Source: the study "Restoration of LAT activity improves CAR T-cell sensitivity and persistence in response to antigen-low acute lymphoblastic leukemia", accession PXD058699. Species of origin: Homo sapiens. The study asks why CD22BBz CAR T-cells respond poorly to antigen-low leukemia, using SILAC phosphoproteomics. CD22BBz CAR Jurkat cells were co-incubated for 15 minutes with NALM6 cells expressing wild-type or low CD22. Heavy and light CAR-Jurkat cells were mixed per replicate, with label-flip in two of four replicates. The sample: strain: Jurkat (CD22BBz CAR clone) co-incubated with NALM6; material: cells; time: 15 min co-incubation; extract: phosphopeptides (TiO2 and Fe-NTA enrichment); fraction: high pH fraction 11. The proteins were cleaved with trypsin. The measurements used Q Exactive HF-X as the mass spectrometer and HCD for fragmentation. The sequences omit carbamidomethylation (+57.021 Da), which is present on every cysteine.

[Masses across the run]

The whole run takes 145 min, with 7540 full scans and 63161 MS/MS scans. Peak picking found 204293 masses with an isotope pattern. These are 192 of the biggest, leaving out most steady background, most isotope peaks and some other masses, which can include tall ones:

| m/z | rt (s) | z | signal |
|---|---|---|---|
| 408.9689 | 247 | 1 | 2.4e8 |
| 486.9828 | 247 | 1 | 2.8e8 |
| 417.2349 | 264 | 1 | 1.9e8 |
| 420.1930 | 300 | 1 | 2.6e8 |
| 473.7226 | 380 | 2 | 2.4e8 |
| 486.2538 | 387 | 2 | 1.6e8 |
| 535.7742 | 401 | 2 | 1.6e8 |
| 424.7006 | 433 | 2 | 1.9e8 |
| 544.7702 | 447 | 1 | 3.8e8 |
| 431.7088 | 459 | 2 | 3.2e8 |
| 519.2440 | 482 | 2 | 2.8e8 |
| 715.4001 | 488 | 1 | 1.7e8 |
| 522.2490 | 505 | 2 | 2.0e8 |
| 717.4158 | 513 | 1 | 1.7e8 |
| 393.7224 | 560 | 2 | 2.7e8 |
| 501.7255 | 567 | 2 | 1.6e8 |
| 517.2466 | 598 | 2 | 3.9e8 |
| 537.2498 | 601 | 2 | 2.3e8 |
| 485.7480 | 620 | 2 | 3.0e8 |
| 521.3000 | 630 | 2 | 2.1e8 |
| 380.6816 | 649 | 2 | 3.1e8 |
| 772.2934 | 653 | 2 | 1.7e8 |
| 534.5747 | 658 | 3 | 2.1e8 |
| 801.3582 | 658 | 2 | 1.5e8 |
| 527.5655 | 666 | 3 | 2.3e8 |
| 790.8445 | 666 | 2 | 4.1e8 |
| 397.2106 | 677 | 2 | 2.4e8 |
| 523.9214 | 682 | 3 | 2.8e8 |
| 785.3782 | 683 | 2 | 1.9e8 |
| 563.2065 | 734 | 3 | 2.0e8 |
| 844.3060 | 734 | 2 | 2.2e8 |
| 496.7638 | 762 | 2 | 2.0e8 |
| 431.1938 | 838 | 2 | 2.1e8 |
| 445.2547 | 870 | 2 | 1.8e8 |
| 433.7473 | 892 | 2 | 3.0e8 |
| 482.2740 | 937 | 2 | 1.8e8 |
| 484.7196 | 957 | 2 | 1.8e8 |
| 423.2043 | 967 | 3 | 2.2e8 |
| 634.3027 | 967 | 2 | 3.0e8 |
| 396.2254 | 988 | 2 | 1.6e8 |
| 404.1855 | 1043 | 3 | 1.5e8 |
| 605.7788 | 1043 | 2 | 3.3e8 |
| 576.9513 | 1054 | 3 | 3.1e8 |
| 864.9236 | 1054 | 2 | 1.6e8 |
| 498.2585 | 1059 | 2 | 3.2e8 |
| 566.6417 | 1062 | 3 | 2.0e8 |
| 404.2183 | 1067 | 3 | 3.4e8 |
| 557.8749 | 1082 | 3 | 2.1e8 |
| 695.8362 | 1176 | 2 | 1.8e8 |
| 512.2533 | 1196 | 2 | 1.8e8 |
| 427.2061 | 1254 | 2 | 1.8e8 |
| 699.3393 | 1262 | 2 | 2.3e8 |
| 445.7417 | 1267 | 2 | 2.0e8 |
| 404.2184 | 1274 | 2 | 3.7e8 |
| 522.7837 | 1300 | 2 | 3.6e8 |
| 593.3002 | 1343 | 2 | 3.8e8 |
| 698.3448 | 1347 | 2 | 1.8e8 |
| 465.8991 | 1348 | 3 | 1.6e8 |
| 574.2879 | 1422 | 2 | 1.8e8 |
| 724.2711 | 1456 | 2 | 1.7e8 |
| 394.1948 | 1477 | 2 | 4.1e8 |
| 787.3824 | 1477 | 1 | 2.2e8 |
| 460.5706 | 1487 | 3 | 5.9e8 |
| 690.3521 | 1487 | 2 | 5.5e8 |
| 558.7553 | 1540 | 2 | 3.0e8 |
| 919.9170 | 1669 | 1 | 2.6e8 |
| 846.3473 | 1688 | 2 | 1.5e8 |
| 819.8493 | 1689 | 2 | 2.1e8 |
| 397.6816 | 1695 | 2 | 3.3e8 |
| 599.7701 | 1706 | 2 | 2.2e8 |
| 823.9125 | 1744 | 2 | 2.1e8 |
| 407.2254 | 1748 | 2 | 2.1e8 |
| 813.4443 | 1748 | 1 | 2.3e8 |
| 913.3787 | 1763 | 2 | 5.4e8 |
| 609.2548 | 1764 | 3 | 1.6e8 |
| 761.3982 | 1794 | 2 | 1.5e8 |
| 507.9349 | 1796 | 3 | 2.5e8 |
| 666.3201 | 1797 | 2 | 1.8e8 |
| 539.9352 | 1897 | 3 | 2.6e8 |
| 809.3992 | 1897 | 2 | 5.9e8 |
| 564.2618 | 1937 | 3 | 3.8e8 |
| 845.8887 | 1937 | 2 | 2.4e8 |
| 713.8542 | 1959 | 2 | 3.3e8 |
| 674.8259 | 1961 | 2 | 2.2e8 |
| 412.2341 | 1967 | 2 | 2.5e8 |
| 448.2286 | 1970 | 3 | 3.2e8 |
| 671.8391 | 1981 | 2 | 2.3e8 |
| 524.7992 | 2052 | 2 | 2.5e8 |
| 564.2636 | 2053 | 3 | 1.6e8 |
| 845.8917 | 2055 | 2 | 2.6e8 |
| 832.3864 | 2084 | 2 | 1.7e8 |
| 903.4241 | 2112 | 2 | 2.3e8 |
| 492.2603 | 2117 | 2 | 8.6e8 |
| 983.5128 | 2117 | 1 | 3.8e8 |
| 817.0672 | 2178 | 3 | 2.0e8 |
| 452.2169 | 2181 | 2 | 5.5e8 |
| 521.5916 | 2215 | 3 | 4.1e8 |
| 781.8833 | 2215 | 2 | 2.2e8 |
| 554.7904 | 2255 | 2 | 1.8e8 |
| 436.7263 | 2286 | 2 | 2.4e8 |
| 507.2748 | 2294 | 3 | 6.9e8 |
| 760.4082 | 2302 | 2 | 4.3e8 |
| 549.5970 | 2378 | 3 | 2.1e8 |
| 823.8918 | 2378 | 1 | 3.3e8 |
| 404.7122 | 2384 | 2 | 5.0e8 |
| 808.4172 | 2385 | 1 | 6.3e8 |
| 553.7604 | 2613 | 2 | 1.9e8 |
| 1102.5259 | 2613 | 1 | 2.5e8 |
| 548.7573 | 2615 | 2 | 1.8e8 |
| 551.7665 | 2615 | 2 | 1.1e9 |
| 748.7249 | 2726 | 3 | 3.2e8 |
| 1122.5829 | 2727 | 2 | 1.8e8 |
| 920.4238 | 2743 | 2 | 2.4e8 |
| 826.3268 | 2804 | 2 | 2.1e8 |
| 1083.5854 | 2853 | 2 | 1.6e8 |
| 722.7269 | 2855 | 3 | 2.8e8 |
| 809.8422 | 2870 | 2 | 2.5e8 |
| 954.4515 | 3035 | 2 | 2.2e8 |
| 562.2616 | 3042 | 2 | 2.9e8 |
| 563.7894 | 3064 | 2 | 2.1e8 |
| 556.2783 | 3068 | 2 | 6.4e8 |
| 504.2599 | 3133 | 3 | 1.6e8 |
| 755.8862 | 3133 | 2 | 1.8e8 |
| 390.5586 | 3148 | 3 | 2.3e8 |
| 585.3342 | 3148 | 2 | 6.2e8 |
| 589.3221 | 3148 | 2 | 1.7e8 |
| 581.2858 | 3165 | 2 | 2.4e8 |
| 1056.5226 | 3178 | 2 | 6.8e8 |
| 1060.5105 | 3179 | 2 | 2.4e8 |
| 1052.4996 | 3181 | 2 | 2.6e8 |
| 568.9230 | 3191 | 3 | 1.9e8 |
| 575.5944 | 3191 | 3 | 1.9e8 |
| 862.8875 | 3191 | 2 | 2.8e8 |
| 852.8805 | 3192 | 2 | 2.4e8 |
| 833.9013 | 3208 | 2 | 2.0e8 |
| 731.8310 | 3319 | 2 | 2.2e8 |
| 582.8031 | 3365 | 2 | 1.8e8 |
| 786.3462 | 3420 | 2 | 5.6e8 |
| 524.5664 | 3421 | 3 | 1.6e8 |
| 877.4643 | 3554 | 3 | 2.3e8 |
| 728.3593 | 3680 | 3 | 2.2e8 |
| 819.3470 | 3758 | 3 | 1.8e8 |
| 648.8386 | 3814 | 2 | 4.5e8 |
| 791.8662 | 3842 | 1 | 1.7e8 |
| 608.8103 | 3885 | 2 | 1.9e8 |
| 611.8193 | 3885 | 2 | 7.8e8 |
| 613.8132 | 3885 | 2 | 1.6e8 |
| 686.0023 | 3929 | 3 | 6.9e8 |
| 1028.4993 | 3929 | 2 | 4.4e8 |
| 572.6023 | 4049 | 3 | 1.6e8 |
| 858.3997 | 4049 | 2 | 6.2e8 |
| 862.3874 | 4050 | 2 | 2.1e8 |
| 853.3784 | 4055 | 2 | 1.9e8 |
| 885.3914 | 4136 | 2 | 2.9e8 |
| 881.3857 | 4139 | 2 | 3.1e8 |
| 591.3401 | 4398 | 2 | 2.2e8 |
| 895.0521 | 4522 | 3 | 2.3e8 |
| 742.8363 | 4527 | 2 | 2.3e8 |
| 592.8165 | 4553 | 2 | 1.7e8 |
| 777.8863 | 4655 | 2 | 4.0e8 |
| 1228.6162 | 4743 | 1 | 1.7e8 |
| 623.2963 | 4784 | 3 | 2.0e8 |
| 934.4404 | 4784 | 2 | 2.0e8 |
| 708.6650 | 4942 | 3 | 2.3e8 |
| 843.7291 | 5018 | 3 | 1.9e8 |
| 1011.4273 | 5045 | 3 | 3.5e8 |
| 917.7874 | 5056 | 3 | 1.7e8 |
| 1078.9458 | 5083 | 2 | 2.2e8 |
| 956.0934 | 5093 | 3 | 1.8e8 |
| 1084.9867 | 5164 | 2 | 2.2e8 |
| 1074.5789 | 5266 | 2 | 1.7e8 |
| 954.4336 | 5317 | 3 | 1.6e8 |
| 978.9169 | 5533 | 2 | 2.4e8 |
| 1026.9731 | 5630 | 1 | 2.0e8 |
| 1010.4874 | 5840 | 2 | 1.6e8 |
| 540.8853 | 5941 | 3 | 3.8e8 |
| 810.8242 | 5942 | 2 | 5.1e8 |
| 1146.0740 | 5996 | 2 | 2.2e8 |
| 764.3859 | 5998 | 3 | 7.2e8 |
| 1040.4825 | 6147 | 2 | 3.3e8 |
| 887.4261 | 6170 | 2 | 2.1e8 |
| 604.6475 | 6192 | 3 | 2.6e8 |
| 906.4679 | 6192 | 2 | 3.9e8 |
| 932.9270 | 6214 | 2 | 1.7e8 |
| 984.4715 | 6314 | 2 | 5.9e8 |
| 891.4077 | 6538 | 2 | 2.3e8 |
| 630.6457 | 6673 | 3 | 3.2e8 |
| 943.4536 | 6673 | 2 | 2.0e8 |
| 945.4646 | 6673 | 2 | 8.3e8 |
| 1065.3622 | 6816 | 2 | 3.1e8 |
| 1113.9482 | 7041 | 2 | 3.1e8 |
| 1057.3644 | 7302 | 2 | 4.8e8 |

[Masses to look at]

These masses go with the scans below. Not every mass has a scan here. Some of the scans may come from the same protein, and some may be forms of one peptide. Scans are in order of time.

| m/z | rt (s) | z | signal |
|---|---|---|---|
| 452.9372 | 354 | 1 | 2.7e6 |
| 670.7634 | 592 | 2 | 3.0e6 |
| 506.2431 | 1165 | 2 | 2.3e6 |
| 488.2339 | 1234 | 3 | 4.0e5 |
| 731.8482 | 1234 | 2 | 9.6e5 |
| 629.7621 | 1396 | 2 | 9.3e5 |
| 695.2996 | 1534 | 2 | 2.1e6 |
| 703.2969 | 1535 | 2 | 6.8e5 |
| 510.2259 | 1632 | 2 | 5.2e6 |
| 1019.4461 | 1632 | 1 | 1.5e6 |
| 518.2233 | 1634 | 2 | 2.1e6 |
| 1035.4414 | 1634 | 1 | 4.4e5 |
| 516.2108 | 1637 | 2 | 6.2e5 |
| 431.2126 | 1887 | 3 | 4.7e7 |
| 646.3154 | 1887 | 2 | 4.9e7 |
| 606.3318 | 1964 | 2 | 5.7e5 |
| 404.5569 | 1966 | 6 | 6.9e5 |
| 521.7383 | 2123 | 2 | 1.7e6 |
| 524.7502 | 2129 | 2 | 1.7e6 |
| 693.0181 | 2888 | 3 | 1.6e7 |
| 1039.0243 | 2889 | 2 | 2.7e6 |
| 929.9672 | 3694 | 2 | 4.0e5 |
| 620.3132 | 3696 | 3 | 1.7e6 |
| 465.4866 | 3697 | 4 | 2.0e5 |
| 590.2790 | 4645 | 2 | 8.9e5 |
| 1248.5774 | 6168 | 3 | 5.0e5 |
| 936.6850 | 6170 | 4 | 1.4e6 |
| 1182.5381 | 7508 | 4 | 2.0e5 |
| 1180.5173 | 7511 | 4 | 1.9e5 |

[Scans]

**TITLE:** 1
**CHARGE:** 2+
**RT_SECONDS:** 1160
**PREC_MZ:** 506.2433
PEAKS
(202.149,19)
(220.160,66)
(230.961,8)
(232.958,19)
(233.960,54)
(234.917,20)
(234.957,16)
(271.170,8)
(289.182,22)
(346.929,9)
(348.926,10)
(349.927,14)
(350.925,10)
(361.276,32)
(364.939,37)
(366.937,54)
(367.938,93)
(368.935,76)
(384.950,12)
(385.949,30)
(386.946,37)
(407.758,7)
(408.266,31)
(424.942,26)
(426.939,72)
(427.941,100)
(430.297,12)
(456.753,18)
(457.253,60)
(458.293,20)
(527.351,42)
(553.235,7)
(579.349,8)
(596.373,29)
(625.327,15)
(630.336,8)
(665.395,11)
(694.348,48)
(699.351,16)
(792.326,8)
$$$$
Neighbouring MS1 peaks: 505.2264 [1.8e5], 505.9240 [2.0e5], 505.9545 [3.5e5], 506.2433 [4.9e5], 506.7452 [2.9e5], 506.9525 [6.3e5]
ID: SK(+4)S(ph)PS(ph)PLK(+4) - 0.99
Protein: Pre-mRNA cleavage complex 2 protein Pcf11 (PCF11, O94913)
Labelled peaks: 361.28 is y3+ | 625.33 is y5+ | 792.33 is y6+ | 220.16 is b2+ | 430.30 is y4-H3PO4+ | 527.35 is y5-H3PO4+ | 694.35 is y6-H3PO4+ | 202.15 is b2-H2O+ | 289.18 is b3-H3PO4+ | 553.24 is b5-H3PO4+ | 457.25 is prec-H3PO4++

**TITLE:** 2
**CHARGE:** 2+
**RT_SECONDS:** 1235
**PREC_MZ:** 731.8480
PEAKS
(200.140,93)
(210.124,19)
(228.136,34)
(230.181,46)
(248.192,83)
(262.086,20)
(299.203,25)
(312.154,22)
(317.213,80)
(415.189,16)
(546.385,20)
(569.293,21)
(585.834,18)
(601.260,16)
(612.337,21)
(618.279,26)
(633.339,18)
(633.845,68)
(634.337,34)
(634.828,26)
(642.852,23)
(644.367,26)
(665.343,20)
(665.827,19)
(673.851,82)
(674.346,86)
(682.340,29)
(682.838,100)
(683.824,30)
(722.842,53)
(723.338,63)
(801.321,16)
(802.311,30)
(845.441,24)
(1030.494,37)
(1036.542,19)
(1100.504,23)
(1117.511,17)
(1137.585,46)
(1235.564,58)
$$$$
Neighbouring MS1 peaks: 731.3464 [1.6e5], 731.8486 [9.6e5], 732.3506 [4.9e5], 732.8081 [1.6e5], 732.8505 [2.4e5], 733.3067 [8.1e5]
ID: QVTCENSPK(+4)S(ph)PK(+4) - 0.99
Protein: Centromere-associated protein E (CENPE, Q02224)
Labelled peaks: 248.19 is y2+ | 415.19 is y3+ | 644.37 is y5+ | 845.44 is y7+ | 1235.56 is y10+ | 618.28 is y10++ | 228.14 is b2+ | 230.18 is y2-H2O+ | 317.21 is y3-H3PO4+ | 546.39 is y5-H3PO4+ | 1036.54 is y9-H3PO4+ | 1137.59 is y10-H3PO4+ | 569.29 is y10-H3PO4++ | 210.12 is b2-H2O+ | 312.15 is b3-NH3+ | 801.32 is b7-H2O+ | 802.31 is b7-NH3+ | 1030.49 is b9-H2O+ | 200.14 is a2+ | 722.84 is prec-H2O++ | 723.34 is prec-NH3++ | 262.09 is int. TC

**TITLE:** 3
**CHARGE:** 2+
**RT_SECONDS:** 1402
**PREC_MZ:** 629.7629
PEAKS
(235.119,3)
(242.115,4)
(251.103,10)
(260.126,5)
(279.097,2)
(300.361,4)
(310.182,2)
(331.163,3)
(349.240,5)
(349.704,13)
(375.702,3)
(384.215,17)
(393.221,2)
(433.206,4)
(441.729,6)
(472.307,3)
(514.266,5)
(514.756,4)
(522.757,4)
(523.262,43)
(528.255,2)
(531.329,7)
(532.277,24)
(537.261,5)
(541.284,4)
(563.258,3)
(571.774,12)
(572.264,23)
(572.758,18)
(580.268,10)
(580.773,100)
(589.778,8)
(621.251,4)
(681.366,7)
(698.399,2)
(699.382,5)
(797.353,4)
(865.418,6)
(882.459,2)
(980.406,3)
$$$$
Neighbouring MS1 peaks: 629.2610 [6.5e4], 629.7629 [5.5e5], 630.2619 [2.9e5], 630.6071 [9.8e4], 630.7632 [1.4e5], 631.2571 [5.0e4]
ID: DYDS(ph)PER(+6)ER(+6) - 0.99
Protein: RNA-binding protein 5 (RBM5, P52756)
Labelled peaks: 310.18 is y2+ | 472.31 is y3+ | 698.40 is y5+ | 349.70 is y5++ | 433.21 is y6++ | 279.10 is b2+ | 681.37 is y5-NH3+ | 384.22 is y6-H3PO4++ | 882.46 is y7-H3PO4+ | 441.73 is y7-H3PO4++ | 523.26 is y8-H3PO4++ | 251.10 is a2+ | 580.77 is prec-H3PO4++ | 621.25 is prec-NH3++

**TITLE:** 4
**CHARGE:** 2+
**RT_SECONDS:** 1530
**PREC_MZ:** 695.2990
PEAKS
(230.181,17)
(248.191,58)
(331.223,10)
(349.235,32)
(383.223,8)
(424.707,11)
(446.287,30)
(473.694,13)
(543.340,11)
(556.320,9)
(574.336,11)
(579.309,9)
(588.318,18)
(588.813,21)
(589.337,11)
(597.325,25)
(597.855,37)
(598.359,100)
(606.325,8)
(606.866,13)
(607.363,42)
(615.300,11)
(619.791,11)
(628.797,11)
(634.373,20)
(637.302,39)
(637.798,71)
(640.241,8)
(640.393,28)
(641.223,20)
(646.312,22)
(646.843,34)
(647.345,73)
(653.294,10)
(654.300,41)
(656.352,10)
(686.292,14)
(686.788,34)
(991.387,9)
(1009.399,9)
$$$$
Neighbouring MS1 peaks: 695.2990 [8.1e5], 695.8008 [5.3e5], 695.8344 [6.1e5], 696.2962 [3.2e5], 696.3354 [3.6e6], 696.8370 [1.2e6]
ID: QR(+6)S(ph)MS(ph)PTSTPK(+4) - 0.45
Protein: Pre-mRNA cleavage complex 2 protein Pcf11 (PCF11, O94913), if the peptide is right
Labelled peaks: 248.19 is y2+ | 349.24 is y3+ | 634.37 is y6+ | 230.18 is y2-H2O+ | 331.22 is y3-H2O+ | 646.31 is prec-H3PO4++ | 686.29 is prec-H2O++ | 686.79 is prec-NH3++

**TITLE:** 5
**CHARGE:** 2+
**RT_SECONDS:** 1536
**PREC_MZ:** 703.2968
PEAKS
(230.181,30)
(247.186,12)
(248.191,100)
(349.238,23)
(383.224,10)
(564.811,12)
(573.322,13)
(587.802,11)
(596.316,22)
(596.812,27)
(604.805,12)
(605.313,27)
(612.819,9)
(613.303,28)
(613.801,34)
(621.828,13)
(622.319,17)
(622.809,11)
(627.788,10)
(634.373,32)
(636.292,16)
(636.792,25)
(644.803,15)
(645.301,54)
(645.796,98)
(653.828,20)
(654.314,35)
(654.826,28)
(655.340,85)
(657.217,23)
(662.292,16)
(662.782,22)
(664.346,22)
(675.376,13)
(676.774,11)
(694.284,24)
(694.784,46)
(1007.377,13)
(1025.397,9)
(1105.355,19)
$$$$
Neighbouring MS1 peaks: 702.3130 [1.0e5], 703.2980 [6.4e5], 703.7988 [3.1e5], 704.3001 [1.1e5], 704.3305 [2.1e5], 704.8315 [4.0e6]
ID: QR(+6)S(ph)M(ox)S(ph)PTSTPK(+4) - 0.50
Protein: Pre-mRNA cleavage complex 2 protein Pcf11 (PCF11, O94913), if the peptide is right
Labelled peaks: 248.19 is y2+ | 349.24 is y3+ | 634.37 is y6+ | 230.18 is y2-H2O+ | 654.31 is prec-H3PO4++ | 694.28 is prec-H2O++ | 694.78 is prec-NH3++

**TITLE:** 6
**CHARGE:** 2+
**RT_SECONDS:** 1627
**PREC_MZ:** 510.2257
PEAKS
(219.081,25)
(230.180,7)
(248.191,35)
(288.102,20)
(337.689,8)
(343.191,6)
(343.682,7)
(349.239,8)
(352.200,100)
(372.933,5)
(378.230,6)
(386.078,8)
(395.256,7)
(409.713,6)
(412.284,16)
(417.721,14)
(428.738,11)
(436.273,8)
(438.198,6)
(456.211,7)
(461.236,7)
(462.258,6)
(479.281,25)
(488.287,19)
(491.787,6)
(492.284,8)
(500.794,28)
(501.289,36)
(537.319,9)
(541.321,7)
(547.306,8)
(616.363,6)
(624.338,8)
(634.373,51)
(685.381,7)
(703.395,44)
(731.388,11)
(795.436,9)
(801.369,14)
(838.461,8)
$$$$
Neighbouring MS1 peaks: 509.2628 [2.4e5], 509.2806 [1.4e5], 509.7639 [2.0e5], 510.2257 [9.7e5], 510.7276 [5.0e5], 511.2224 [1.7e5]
ID: SMS(ph)PTSTPK(+4) - 0.99
Protein: Pre-mRNA cleavage complex 2 protein Pcf11 (PCF11, O94913)
Labelled peaks: 248.19 is y2+ | 349.24 is y3+ | 436.27 is y4+ | 537.32 is y5+ | 634.37 is y6+ | 801.37 is y7+ | 219.08 is b2+ | 386.08 is b3+ | 230.18 is y2-H2O+ | 616.36 is y6-H2O+ | 703.40 is y7-H3PO4+ | 352.20 is y7-H3PO4++ | 417.72 is y8-H3PO4++ | 288.10 is b3-H3PO4+ | 461.24 is prec-H3PO4++

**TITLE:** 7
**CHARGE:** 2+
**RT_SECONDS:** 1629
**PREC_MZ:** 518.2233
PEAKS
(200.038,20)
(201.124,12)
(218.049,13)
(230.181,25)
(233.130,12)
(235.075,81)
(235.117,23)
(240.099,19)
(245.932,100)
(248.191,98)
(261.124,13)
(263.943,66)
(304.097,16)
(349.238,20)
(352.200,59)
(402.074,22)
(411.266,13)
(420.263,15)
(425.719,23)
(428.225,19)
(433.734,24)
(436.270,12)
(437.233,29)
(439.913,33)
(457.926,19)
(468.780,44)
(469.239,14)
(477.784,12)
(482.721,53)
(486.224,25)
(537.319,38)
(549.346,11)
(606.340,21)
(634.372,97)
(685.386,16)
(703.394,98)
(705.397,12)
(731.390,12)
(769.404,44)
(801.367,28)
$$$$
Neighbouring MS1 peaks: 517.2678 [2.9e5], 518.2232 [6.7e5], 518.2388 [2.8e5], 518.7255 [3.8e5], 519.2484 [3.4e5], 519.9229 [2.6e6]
Against scan 6, this peptide measures about 16.00 Da heavier. Recurring here: scan 6's y2+, y3+, y4+, y5+, y6+ and y7+. Shifted by that mass: scan 6's b2+ to 235.08, b3+ to 402.07.
ID: SM(ox)S(ph)PTSTPK(+4) - 0.99
Protein: Pre-mRNA cleavage complex 2 protein Pcf11 (PCF11, O94913)
Labelled peaks: 248.19 is y2+ | 349.24 is y3+ | 436.27 is y4+ | 537.32 is y5+ | 634.37 is y6+ | 801.37 is y7+ | 235.08 is b2+ | 402.07 is b3+ | 230.18 is y2-H2O+ | 703.39 is y7-H3PO4+ | 352.20 is y7-H3PO4++ | 425.72 is y8-H3PO4++ | 304.10 is b3-H3PO4+ | 469.24 is prec-H3PO4++ | 486.22 is prec-CH4SO++

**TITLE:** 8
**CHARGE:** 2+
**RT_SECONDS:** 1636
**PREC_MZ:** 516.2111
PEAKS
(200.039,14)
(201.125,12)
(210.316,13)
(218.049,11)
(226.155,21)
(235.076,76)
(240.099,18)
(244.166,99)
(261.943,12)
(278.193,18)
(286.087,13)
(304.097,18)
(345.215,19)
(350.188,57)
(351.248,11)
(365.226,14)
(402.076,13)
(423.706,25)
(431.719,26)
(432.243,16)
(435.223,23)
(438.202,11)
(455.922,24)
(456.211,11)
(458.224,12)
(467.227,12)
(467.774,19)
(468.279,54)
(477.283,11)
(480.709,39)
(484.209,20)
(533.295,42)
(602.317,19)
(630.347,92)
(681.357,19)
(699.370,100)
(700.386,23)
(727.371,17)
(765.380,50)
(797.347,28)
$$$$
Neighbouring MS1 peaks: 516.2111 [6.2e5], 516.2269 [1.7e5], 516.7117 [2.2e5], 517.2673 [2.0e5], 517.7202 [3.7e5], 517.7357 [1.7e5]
Compared with scan 7, the neutral mass is about 4.02 Da lighter. Shared peaks include scan 7's b2+ and b3+. Shifted by that mass: scan 7's y2+ to 244.17, y3+ to 345.22, y4+ to 432.24, y5+ to 533.30, y6+ to 630.35.
ID: SM(ox)S(ph)PTSTPK - 0.99
Protein: Pre-mRNA cleavage complex 2 protein Pcf11 (PCF11, O94913)
Labelled peaks: 244.17 is y2+ | 345.22 is y3+ | 432.24 is y4+ | 533.30 is y5+ | 630.35 is y6+ | 797.35 is y7+ | 235.08 is b2+ | 402.08 is b3+ | 226.16 is y2-H2O+ | 699.37 is y7-H3PO4+ | 350.19 is y7-H3PO4++ | 423.71 is y8-H3PO4++ | 304.10 is b3-H3PO4+ | 467.23 is prec-H3PO4++ | 484.21 is prec-CH4SO++

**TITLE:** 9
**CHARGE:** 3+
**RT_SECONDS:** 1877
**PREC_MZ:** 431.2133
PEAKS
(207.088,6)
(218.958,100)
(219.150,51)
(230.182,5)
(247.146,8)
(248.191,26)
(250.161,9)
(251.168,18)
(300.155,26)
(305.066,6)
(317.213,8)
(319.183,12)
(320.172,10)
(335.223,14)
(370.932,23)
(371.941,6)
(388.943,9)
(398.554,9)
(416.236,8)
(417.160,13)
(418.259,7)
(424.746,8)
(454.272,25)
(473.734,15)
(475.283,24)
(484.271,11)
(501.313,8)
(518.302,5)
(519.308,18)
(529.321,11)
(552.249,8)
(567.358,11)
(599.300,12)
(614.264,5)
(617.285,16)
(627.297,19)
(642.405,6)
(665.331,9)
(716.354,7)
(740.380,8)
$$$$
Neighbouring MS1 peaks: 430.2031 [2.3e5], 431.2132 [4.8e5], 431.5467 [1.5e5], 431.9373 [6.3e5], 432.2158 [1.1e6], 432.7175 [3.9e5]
ID: SR(+6)S(ph)PIIHS(ph)PK(+4) - 0.98
Protein: Pre-mRNA cleavage complex 2 protein Pcf11 (PCF11, O94913)
Labelled peaks: 248.19 is y2+ | 552.25 is y4+ | 665.33 is y5+ | 250.16 is b2+ | 417.16 is b3+ | 627.30 is b5+ | 740.38 is b6+ | 230.18 is y2-H2O+ | 317.21 is y3-H3PO4+ | 454.27 is y4-H3PO4+ | 567.36 is y5-H3PO4+ | 319.18 is b3-H3PO4+ | 416.24 is b4-H3PO4+ | 529.32 is b5-H3PO4+ | 642.41 is b6-H3PO4+ | 473.73 is b8-H3PO4++ | 599.30 is a5+ | 398.55 is prec-H3PO4+++

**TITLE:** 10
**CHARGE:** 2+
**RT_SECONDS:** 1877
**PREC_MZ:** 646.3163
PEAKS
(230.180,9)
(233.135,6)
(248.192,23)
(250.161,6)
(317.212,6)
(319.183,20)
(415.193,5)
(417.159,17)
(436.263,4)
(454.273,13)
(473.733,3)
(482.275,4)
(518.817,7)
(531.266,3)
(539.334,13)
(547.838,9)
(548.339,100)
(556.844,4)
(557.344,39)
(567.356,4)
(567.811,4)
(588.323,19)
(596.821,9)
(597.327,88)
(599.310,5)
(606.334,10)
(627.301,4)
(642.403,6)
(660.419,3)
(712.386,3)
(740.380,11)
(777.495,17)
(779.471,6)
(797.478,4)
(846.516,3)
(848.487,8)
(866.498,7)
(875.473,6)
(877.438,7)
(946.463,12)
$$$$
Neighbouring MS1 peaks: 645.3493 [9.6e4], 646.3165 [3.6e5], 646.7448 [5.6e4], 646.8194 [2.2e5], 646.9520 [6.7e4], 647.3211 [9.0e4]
The same neutral mass as scan 9, at another charge and at about the same time. Shared peaks include that scan's b2+, b3+, b5+, b6+ and y2+.
ID: SR(+6)S(ph)PIIHS(ph)PK(+4) - 0.99
Protein: Pre-mRNA cleavage complex 2 protein Pcf11 (PCF11, O94913)
Labelled peaks: 248.19 is y2+ | 415.19 is y3+ | 875.47 is y7+ | 250.16 is b2+ | 417.16 is b3+ | 627.30 is b5+ | 740.38 is b6+ | 877.44 is b7+ | 230.18 is y2-H2O+ | 317.21 is y3-H3PO4+ | 454.27 is y4-H3PO4+ | 567.36 is y5-H3PO4+ | 777.50 is y7-H3PO4+ | 233.14 is b2-NH3+ | 319.18 is b3-H3PO4+ | 642.40 is b6-H3PO4+ | 779.47 is b7-H3PO4+ | 946.46 is b8-H3PO4+ | 473.73 is b8-H3PO4++ | 712.39 is a6+ | 597.33 is prec-H3PO4++

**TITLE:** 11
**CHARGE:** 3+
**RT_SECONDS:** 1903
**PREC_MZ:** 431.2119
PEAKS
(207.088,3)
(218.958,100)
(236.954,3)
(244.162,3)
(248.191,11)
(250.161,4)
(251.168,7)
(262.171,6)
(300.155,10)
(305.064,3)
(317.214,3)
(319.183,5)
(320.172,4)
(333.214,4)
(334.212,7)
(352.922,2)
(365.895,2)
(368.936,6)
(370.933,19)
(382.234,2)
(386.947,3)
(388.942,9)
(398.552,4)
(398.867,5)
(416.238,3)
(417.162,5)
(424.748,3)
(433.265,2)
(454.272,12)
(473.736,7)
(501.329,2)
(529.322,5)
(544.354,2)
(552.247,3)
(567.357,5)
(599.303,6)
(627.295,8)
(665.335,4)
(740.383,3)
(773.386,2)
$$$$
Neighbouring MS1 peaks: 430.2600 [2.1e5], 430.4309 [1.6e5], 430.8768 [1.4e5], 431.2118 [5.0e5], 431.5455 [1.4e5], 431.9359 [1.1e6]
Same neutral mass as scan 10, in a different charge state and at about the same time. Shared peaks include scan 10's b2+, b3+, b5+, b6+ and y2+.
ID: SR(+6)S(ph)PIIHS(ph)PK(+4) - 0.95
Protein: Pre-mRNA cleavage complex 2 protein Pcf11 (PCF11, O94913)
Labelled peaks: 248.19 is y2+ | 552.25 is y4+ | 665.34 is y5+ | 250.16 is b2+ | 417.16 is b3+ | 627.30 is b5+ | 740.38 is b6+ | 317.21 is y3-H3PO4+ | 454.27 is y4-H3PO4+ | 567.36 is y5-H3PO4+ | 319.18 is b3-H3PO4+ | 416.24 is b4-H3PO4+ | 529.32 is b5-H3PO4+ | 473.74 is b8-H3PO4++ | 599.30 is a5+ | 398.55 is prec-H3PO4+++

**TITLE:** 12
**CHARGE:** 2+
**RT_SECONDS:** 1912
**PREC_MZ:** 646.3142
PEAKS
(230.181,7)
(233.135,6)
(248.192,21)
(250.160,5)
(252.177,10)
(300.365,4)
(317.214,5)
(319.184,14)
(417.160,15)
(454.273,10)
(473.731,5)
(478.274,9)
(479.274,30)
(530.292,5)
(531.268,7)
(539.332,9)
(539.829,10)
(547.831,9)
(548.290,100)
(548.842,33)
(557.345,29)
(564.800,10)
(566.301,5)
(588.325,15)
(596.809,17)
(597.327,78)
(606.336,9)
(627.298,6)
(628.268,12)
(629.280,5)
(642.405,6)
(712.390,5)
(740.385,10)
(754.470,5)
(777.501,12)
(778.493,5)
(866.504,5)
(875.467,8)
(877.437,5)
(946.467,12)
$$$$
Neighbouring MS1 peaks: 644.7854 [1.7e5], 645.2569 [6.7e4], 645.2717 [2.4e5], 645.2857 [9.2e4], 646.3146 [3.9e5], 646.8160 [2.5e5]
Same neutral mass as scan 11, in a different charge state and at about the same time. Recurring here: scan 11's b2+, b3+, b5+, b6+ and y2+.
ID: SR(+6)S(ph)PIIHS(ph)PK(+4) - 0.99
Protein: Pre-mRNA cleavage complex 2 protein Pcf11 (PCF11, O94913)
Labelled peaks: 248.19 is y2+ | 875.47 is y7+ | 250.16 is b2+ | 417.16 is b3+ | 627.30 is b5+ | 740.39 is b6+ | 877.44 is b7+ | 230.18 is y2-H2O+ | 317.21 is y3-H3PO4+ | 454.27 is y4-H3PO4+ | 777.50 is y7-H3PO4+ | 233.14 is b2-NH3+ | 319.18 is b3-H3PO4+ | 642.41 is b6-H3PO4+ | 946.47 is b8-H3PO4+ | 473.73 is b8-H3PO4++ | 712.39 is a6+ | 597.33 is prec-H3PO4++

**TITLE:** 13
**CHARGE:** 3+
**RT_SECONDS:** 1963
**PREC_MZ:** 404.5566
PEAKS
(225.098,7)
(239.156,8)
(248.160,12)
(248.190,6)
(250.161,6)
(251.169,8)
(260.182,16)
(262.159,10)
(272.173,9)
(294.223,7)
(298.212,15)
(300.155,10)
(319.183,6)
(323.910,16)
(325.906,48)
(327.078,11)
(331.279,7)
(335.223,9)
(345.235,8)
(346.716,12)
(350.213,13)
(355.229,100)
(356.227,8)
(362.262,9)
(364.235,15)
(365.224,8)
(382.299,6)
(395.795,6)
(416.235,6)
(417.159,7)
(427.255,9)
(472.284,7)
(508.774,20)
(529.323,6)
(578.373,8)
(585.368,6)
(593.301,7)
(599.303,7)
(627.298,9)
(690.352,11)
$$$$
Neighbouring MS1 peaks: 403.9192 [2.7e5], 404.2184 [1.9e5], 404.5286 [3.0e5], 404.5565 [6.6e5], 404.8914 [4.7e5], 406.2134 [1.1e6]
Against scan 12, this peptide measures about 79.97 Da lighter. Shared peaks include scan 12's b2+, b3+, b5+ and y2+.
ID: SR(+6)S(ph)PIIHSPK(+4) - 0.85
Protein: Pre-mRNA cleavage complex 2 protein Pcf11 (PCF11, O94913)
Labelled peaks: 248.19 is y2+ | 335.22 is y3+ | 472.28 is y4+ | 585.37 is y5+ | 250.16 is b2+ | 417.16 is b3+ | 627.30 is b5+ | 319.18 is b3-H3PO4+ | 416.24 is b4-H3PO4+ | 529.32 is b5-H3PO4+ | 599.30 is a5+

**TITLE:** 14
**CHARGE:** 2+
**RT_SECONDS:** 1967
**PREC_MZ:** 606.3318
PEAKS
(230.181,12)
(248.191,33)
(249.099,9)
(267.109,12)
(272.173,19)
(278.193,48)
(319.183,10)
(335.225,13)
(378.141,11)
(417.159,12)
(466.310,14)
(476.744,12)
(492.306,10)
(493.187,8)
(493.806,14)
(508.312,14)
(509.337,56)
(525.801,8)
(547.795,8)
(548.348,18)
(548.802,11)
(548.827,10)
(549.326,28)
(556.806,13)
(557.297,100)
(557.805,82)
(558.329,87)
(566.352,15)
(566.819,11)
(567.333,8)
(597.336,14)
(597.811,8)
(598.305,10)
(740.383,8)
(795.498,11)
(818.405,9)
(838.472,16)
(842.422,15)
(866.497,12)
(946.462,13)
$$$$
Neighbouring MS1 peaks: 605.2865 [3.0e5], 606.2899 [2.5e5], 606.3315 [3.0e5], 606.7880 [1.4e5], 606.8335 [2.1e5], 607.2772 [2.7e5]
Same neutral mass as scan 13, in a different charge state and at about the same time. Shared peaks include that scan's b3+, y2+ and y3+.
ID: SR(+6)S(ph)PIIHSPK(+4) - 0.55; or S(ph)R(+6)SPIIHSPK(+4) - 0.10
Protein: Pre-mRNA cleavage complex 2 protein Pcf11 (PCF11, O94913), if the peptide is right
Labelled peaks, assuming the first: 248.19 is y2+ | 335.23 is y3+ | 795.50 is y7+ | 417.16 is b3+ | 740.38 is b6+ | 230.18 is y2-H2O+ | 319.18 is b3-H3PO4+ | 866.50 is b8-H3PO4+ | 946.46 is b8-H2O+ | 597.81 is prec-NH3++

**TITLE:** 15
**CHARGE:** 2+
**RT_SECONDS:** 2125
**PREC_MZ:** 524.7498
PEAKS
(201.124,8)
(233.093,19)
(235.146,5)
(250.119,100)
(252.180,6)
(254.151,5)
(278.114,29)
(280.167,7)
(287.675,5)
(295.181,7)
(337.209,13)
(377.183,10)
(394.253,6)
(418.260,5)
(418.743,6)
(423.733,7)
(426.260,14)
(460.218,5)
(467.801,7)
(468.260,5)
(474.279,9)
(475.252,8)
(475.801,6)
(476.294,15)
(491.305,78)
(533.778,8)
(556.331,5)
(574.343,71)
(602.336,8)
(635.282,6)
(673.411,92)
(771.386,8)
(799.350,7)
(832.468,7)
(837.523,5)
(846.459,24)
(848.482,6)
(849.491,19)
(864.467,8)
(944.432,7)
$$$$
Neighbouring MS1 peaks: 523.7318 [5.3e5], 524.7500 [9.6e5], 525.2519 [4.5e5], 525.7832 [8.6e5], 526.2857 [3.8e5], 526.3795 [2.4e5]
ID: NYVT(ph)PVNR(+6) - 0.99
Protein: Growth factor receptor-bound protein 2 (GRB2, P62993)
Labelled peaks: 295.18 is y2+ | 394.25 is y3+ | 491.31 is y4+ | 771.39 is y6+ | 278.11 is b2+ | 377.18 is b3+ | 474.28 is y4-NH3+ | 574.34 is y5-H3PO4+ | 287.68 is y5-H3PO4++ | 673.41 is y6-H3PO4+ | 337.21 is y6-H3PO4++ | 418.74 is y7-H3PO4++ | 460.22 is b4-H3PO4+ | 250.12 is a2+

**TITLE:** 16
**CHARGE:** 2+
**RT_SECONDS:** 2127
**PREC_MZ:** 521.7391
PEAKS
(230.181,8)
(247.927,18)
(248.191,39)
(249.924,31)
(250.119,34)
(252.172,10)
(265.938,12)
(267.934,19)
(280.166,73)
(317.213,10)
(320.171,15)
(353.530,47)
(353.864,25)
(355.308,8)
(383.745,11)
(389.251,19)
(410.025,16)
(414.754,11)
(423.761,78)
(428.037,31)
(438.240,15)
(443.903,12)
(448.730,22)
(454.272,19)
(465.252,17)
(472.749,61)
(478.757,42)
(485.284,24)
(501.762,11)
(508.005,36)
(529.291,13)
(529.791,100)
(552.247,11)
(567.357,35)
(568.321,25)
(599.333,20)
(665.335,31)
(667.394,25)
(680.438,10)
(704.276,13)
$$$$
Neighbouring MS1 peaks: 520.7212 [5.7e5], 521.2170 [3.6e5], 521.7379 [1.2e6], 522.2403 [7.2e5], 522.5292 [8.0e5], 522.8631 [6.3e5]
Against scan 11, the neutral mass is about 249.15 Da lighter. The peaks in common include scan 11's y2+, y4+ and y5+.
ID: S(ph)PIIHS(ph)PK(+4) - 0.99
Protein: Pre-mRNA cleavage complex 2 protein Pcf11 (PCF11, O94913)
Labelled peaks: 248.19 is y2+ | 552.25 is y4+ | 665.34 is y5+ | 438.24 is y7++ | 230.18 is y2-H2O+ | 317.21 is y3-H3PO4+ | 454.27 is y4-H3PO4+ | 567.36 is y5-H3PO4+ | 680.44 is y6-H3PO4+ | 389.25 is y7-H3PO4++ | 280.17 is b3-H3PO4+ | 472.75 is prec-H3PO4++

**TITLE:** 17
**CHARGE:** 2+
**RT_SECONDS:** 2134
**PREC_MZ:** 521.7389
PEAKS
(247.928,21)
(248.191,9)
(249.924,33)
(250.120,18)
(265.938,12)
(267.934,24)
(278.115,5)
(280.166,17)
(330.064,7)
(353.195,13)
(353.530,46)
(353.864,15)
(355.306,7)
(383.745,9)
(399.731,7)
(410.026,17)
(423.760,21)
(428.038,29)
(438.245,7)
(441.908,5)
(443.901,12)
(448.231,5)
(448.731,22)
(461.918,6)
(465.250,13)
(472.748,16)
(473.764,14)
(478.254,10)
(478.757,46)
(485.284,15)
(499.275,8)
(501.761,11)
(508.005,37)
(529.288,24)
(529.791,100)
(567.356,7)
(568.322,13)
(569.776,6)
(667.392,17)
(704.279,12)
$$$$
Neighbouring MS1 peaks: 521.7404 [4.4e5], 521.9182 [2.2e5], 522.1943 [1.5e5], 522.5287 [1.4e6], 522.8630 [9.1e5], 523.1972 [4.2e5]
ID: S(ph)PIIHS(ph)PK(+4) - 0.65
Protein: Pre-mRNA cleavage complex 2 protein Pcf11 (PCF11, O94913), if the peptide is right
Labelled peaks: 248.19 is y2+ | 438.25 is y7++ | 567.36 is y5-H3PO4+ | 280.17 is b3-H3PO4+ | 472.75 is prec-H3PO4++

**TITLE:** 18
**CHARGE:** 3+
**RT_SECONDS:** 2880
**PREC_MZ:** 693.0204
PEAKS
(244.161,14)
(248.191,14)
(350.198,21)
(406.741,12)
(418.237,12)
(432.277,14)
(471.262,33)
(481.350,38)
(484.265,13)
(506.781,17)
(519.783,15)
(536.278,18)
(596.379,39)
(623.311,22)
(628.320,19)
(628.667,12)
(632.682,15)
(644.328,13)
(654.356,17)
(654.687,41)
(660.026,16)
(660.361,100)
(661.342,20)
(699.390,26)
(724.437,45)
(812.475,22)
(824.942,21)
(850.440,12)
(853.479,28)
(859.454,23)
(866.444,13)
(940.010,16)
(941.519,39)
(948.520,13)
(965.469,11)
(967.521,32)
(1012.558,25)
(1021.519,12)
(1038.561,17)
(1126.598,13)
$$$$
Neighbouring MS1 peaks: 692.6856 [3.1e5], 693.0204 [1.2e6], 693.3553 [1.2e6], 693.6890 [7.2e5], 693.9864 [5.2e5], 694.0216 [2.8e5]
ID: T(ph)PLR(+6)QDLEANEQDAR(+6)PK(+4) - 0.99
Protein: Isoform 3 of Ligand-dependent corepressor (LCOR, Q96JN0-3)
Labelled peaks: 248.19 is y2+ | 481.35 is y4+ | 596.38 is y5+ | 724.44 is y6+ | 853.48 is y7+ | 967.52 is y8+ | 484.27 is y8++ | 1038.56 is y9+ | 519.78 is y9++ | 948.52 is y16++ | 632.68 is y16+++ | 418.24 is y7-H2O++ | 940.01 is y16-NH3++ | 699.39 is b6-H3PO4+ | 350.20 is b6-H3PO4++ | 812.48 is b7-H3PO4+ | 406.74 is b7-H3PO4++ | 941.52 is b8-H3PO4+ | 471.26 is b8-H3PO4++ | 1012.56 is b9-H3PO4+ | 506.78 is b9-H3PO4++ | 1126.60 is b10-H3PO4+ | 628.32 is b11-H3PO4++ | 866.44 is b15-H3PO4++ | 660.36 is prec-H3PO4+++

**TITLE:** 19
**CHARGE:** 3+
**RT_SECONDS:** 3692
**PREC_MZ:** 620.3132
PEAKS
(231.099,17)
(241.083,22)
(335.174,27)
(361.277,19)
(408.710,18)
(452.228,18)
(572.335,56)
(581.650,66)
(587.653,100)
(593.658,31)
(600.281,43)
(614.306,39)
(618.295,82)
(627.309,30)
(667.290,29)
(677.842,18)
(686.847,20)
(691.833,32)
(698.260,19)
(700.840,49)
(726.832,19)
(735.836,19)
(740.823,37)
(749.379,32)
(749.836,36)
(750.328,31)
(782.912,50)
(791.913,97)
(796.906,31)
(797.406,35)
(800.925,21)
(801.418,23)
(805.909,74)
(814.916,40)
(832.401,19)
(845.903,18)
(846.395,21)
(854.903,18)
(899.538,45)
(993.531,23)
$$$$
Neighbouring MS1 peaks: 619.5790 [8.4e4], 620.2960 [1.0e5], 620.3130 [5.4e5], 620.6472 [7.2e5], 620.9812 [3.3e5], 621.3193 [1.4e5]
ID: EEQR(+6)S(ph)PFNDR(+6)FPLK(+4) - 0.98
Protein: Pre-mRNA cleavage complex 2 protein Pcf11 (PCF11, O94913)
Labelled peaks: 361.28 is y3+ | 899.54 is y7+ | 572.34 is y9++ | 800.93 is y12++ | 749.84 is b11++ | 854.90 is b13++ | 791.91 is y12-H2O++ | 241.08 is b2-H2O+ | 618.30 is b5-H3PO4+ | 698.26 is b5-H2O+ | 627.31 is b10-H3PO4++ | 667.29 is b10-H2O++ | 700.84 is b11-H3PO4++ | 740.82 is b11-H2O++ | 805.91 is b13-H3PO4++ | 845.90 is b13-H2O++ | 846.40 is b13-NH3++ | 231.10 is a2+ | 587.65 is prec-H3PO4+++ | 614.31 is prec-H2O+++

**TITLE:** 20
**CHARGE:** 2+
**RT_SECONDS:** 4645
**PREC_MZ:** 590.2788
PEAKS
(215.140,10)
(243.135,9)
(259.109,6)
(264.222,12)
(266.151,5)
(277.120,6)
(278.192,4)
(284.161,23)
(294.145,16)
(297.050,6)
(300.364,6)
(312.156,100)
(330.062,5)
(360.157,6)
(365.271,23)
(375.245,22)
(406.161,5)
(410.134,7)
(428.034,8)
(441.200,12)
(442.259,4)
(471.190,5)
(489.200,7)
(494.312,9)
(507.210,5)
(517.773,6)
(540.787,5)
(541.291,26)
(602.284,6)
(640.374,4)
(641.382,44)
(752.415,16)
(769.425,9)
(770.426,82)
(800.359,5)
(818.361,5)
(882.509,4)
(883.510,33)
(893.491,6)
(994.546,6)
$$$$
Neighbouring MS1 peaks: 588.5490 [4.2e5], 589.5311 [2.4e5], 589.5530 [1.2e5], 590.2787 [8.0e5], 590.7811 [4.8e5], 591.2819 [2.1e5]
ID: S(ph)ELEFETLK(+4) - 0.99
Protein: WD repeat-containing protein 44 (WDR44, Q5JSH3)
Labelled peaks: 264.22 is y2+ | 365.27 is y3+ | 494.31 is y4+ | 641.38 is y5+ | 770.43 is y6+ | 883.51 is y7+ | 442.26 is y7++ | 297.05 is b2+ | 410.13 is b3+ | 752.42 is y6-H2O+ | 994.55 is y8-H2O+ | 312.16 is b3-H3PO4+ | 441.20 is b4-H3PO4+ | 818.36 is b7-H3PO4+ | 541.29 is prec-H3PO4++ | 215.14 is int. TL | 243.14 is int. EL | 259.11 is int. EF-H2O | 277.12 is int. EF | 406.16 is int. EFE | 507.21 is int. EFET

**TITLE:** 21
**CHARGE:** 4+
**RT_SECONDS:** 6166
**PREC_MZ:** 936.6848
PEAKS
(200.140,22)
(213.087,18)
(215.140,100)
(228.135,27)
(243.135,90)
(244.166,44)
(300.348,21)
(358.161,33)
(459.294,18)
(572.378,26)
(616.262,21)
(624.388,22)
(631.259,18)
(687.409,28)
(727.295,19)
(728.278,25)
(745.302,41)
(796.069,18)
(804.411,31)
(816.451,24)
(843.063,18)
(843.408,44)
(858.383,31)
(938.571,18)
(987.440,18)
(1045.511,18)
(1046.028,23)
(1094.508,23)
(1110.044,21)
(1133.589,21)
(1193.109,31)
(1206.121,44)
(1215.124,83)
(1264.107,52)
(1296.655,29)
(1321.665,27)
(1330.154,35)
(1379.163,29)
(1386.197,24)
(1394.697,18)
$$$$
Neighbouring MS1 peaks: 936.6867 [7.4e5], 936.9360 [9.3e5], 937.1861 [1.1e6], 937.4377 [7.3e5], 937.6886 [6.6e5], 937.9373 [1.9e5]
ID: IEDSGENLETEPLESQDRELLDTS(ph)FEDLSKPK - 0.60; or IEDSGENLETEPLESQDRELLDT(ph)SFEDLSKPK - 0.30
Protein: Ribonuclease P protein subunit p38 (RPP38, P78345)
Labelled peaks, assuming the first: 244.17 is y2+ | 459.29 is y4+ | 572.38 is y5+ | 687.41 is y6+ | 816.45 is y7+ | 1094.51 is y18++ | 1264.11 is y21++ | 843.06 is y21+++ | 1379.16 is y23++ | 243.14 is b2+ | 358.16 is b3+ | 631.26 is b6+ | 745.30 is b7+ | 858.38 is b8+ | 987.44 is b9+ | 1133.59 is y10-H3PO4+ | 1110.04 is y19-H3PO4++ | 1215.12 is y21-H3PO4++ | 1330.15 is y23-H3PO4++ | 1394.70 is y24-H3PO4++ | 727.30 is b7-H2O+ | 728.28 is b7-NH3+ | 215.14 is a2+ | 200.14 is int. NL-CO | 228.14 is int. NL

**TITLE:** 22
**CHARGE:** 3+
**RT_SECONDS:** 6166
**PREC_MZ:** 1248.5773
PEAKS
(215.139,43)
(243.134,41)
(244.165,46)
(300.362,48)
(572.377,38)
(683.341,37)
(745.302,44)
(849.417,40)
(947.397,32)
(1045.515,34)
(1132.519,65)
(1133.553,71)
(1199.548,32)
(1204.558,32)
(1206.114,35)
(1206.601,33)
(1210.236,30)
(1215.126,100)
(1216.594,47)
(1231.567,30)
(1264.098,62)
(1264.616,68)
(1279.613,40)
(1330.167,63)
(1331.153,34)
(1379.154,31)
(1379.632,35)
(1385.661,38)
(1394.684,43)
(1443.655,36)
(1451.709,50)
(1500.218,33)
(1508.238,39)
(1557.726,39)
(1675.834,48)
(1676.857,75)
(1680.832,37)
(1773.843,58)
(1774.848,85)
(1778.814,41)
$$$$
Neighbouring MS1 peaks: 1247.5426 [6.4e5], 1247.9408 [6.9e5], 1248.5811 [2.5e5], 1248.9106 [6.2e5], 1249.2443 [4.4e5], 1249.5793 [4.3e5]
ID: IEDSGENLETEPLESQDRELLDTS(ph)FEDLSKPK - 0.50; or IEDSGENLETEPLESQDRELLDT(ph)SFEDLSKPK - 0.30; or IEDSGENLETEPLESQDRELLDTSFEDLS(ph)KPK - 0.05
Protein: Ribonuclease P protein subunit p38 (RPP38, P78345)
Labelled peaks, assuming the first: 244.17 is y2+ | 572.38 is y5+ | 1231.57 is y10+ | 1264.10 is y21++ | 1379.15 is y23++ | 1443.66 is y24++ | 1500.22 is y25++ | 243.13 is b2+ | 745.30 is b7+ | 1199.55 is b21++ | 1045.52 is y18-H3PO4++ | 1215.13 is y21-H3PO4++ | 1279.61 is y22-H3PO4++ | 1330.17 is y23-H3PO4++ | 1394.68 is y24-H3PO4++ | 1508.24 is y26-H3PO4++ | 215.14 is a2+

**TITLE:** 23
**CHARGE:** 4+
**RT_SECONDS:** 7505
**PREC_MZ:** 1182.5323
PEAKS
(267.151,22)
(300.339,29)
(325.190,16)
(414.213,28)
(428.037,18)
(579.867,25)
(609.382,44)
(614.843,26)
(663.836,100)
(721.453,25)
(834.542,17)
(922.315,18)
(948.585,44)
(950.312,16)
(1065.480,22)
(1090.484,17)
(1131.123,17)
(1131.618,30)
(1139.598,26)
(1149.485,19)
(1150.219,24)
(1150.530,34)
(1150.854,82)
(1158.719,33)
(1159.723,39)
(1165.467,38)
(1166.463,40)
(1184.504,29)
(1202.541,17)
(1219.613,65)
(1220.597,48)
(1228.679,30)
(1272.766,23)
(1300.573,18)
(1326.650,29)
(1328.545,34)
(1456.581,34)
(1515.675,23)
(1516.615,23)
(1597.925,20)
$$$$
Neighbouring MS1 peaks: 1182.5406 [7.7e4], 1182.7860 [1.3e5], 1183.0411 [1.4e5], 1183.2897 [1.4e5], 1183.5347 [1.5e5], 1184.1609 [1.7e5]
ID: IYHPSCYEDYQNTSSFDCTPS(ph)PSK(+4)T(ph)PVENPLNIMLNIVK(+4) - 0.20; or IYHPSCYEDYQNTSSFDCTPS(ph)PS(ph)K(+4)TPVENPLNIMLNIVK(+4) - 0.20; or IYHPSCYEDYQNTSSFDCT(ph)PS(ph)PSK(+4)TPVENPLNIMLNIVK(+4) - 0.10
Protein: Pre-mRNA cleavage complex 2 protein Pcf11 (PCF11, O94913), if the peptide is right
Labelled peaks, assuming the first: 721.45 is y6+ | 834.54 is y7+ | 948.59 is y8+ | 1158.72 is y10+ | 579.87 is y10++ | 1272.77 is y11+ | 1597.93 is y14+ | 414.21 is b3+ | 1165.47 is b9+ | 1456.58 is b11+ | 1131.12 is y20-H3PO4++ | 1516.62 is b25-H3PO4++ | 325.19 is int. NPL | 1131.62 is y20-H3PO4++ iso1 | 1159.72 is y10+ iso1 | 1166.46 is b9+ iso1

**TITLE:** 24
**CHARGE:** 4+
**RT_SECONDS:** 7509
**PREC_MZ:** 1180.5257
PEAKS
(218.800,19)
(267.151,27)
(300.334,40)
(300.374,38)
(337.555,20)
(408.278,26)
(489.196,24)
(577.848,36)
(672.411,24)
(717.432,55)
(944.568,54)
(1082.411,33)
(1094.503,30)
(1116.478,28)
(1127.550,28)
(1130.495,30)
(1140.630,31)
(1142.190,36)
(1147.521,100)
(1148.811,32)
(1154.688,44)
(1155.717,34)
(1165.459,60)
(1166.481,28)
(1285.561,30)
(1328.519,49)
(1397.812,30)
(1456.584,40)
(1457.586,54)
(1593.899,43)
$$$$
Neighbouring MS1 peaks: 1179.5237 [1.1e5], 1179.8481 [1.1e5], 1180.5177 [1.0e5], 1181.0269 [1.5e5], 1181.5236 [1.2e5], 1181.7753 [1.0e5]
ID: IYHPSCYEDYQNTSSFDCTPS(ph)PSKT(ph)PVENPLNIMLNIVK - 0.15; or IYHPSCYEDYQNTSSFDCTPS(ph)PS(ph)KTPVENPLNIMLNIVK - 0.15; or IYHPSCYEDYQNTSSFDCT(ph)PS(ph)PSKTPVENPLNIMLNIVK - 0.05
Protein: Pre-mRNA cleavage complex 2 protein Pcf11 (PCF11, O94913), if the peptide is right
Labelled peaks, assuming the first: 717.43 is y6+ | 944.57 is y8+ | 1154.69 is y10+ | 577.85 is y10++ | 1593.90 is y14+ | 1127.55 is y19++ | 1165.46 is b9+ | 1328.52 is b10+ | 1456.58 is b11+ | 1457.59 is b11+ iso1

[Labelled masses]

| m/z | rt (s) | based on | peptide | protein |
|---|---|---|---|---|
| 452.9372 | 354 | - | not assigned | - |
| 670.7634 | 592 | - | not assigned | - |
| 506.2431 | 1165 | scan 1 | SK(+4)S(ph)PS(ph)PLK(+4) | PCF11 |
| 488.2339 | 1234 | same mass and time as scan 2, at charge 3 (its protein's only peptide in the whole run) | QVTCENSPK(+4)S(ph)PK(+4) | CENPE (rests on one peptide) |
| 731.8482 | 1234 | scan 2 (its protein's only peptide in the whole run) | QVTCENSPK(+4)S(ph)PK(+4) | CENPE (rests on one peptide) |
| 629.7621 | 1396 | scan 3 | DYDS(ph)PER(+6)ER(+6) | RBM5 |
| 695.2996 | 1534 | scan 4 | QR(+6)S(ph)MS(ph)PTSTPK(+4) (only a guess) | PCF11, if the peptide is right |
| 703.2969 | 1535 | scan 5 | QR(+6)S(ph)M(ox)S(ph)PTSTPK(+4) (only a guess) | PCF11, if the peptide is right |
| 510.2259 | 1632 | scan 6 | SMS(ph)PTSTPK(+4) | PCF11 |
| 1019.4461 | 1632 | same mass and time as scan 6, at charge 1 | SMS(ph)PTSTPK(+4) | PCF11 |
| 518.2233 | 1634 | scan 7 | SM(ox)S(ph)PTSTPK(+4) | PCF11 |
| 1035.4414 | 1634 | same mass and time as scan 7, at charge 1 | SM(ox)S(ph)PTSTPK(+4) | PCF11 |
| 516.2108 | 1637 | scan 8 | SM(ox)S(ph)PTSTPK | PCF11 |
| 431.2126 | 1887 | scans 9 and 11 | SR(+6)S(ph)PIIHS(ph)PK(+4) | PCF11 |
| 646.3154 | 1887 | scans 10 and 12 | SR(+6)S(ph)PIIHS(ph)PK(+4) | PCF11 |
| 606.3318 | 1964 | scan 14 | SR(+6)S(ph)PIIHSPK(+4) (uncertain) | PCF11, if the peptide is right |
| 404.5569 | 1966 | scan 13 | SR(+6)S(ph)PIIHSPK(+4) | PCF11 |
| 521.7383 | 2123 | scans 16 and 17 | S(ph)PIIHS(ph)PK(+4) | PCF11 |
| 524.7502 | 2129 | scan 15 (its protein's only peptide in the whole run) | NYVT(ph)PVNR(+6) | GRB2 (rests on one peptide) |
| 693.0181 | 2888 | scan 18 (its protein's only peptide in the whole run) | T(ph)PLR(+6)QDLEANEQDAR(+6)PK(+4) | LCOR (rests on one peptide) |
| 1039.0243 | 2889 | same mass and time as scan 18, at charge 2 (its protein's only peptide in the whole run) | T(ph)PLR(+6)QDLEANEQDAR(+6)PK(+4) | LCOR (rests on one peptide) |
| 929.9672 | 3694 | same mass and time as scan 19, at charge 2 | EEQR(+6)S(ph)PFNDR(+6)FPLK(+4) | PCF11 |
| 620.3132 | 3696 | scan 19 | EEQR(+6)S(ph)PFNDR(+6)FPLK(+4) | PCF11 |
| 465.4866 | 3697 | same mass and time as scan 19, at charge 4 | EEQR(+6)S(ph)PFNDR(+6)FPLK(+4) | PCF11 |
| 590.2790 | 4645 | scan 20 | S(ph)ELEFETLK(+4) | WDR44 |
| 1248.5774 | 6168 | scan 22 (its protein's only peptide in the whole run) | IEDSGENLETEPLESQDRELLDTS(ph)FEDLSKPK (site uncertain) | RPP38 (rests on one peptide) |
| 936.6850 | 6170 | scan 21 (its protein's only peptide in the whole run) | IEDSGENLETEPLESQDRELLDTS(ph)FEDLSKPK (site uncertain) | RPP38 (rests on one peptide) |
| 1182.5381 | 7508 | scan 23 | IYHPSCYEDYQNTSSFDCTPS(ph)PSK(+4)T(ph)PVENPLNIMLNIVK(+4) (only a guess) | PCF11, if the peptide is right |
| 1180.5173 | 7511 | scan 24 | IYHPSCYEDYQNTSSFDCTPS(ph)PSKT(ph)PVENPLNIMLNIVK (only a guess) | PCF11, if the peptide is right |

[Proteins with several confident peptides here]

- Scans 1, 6, 7, 8, 9, 10, 11, 12, 13, 16 and 19: 5 peptides of Pre-mRNA cleavage complex 2 protein Pcf11 (PCF11, O94913). These scans cover residues 368-375, 487-496, 509-517 and 701-714 of its 1555 residues. Scans 4, 5, 14, 17, 23 and 24 may belong here too.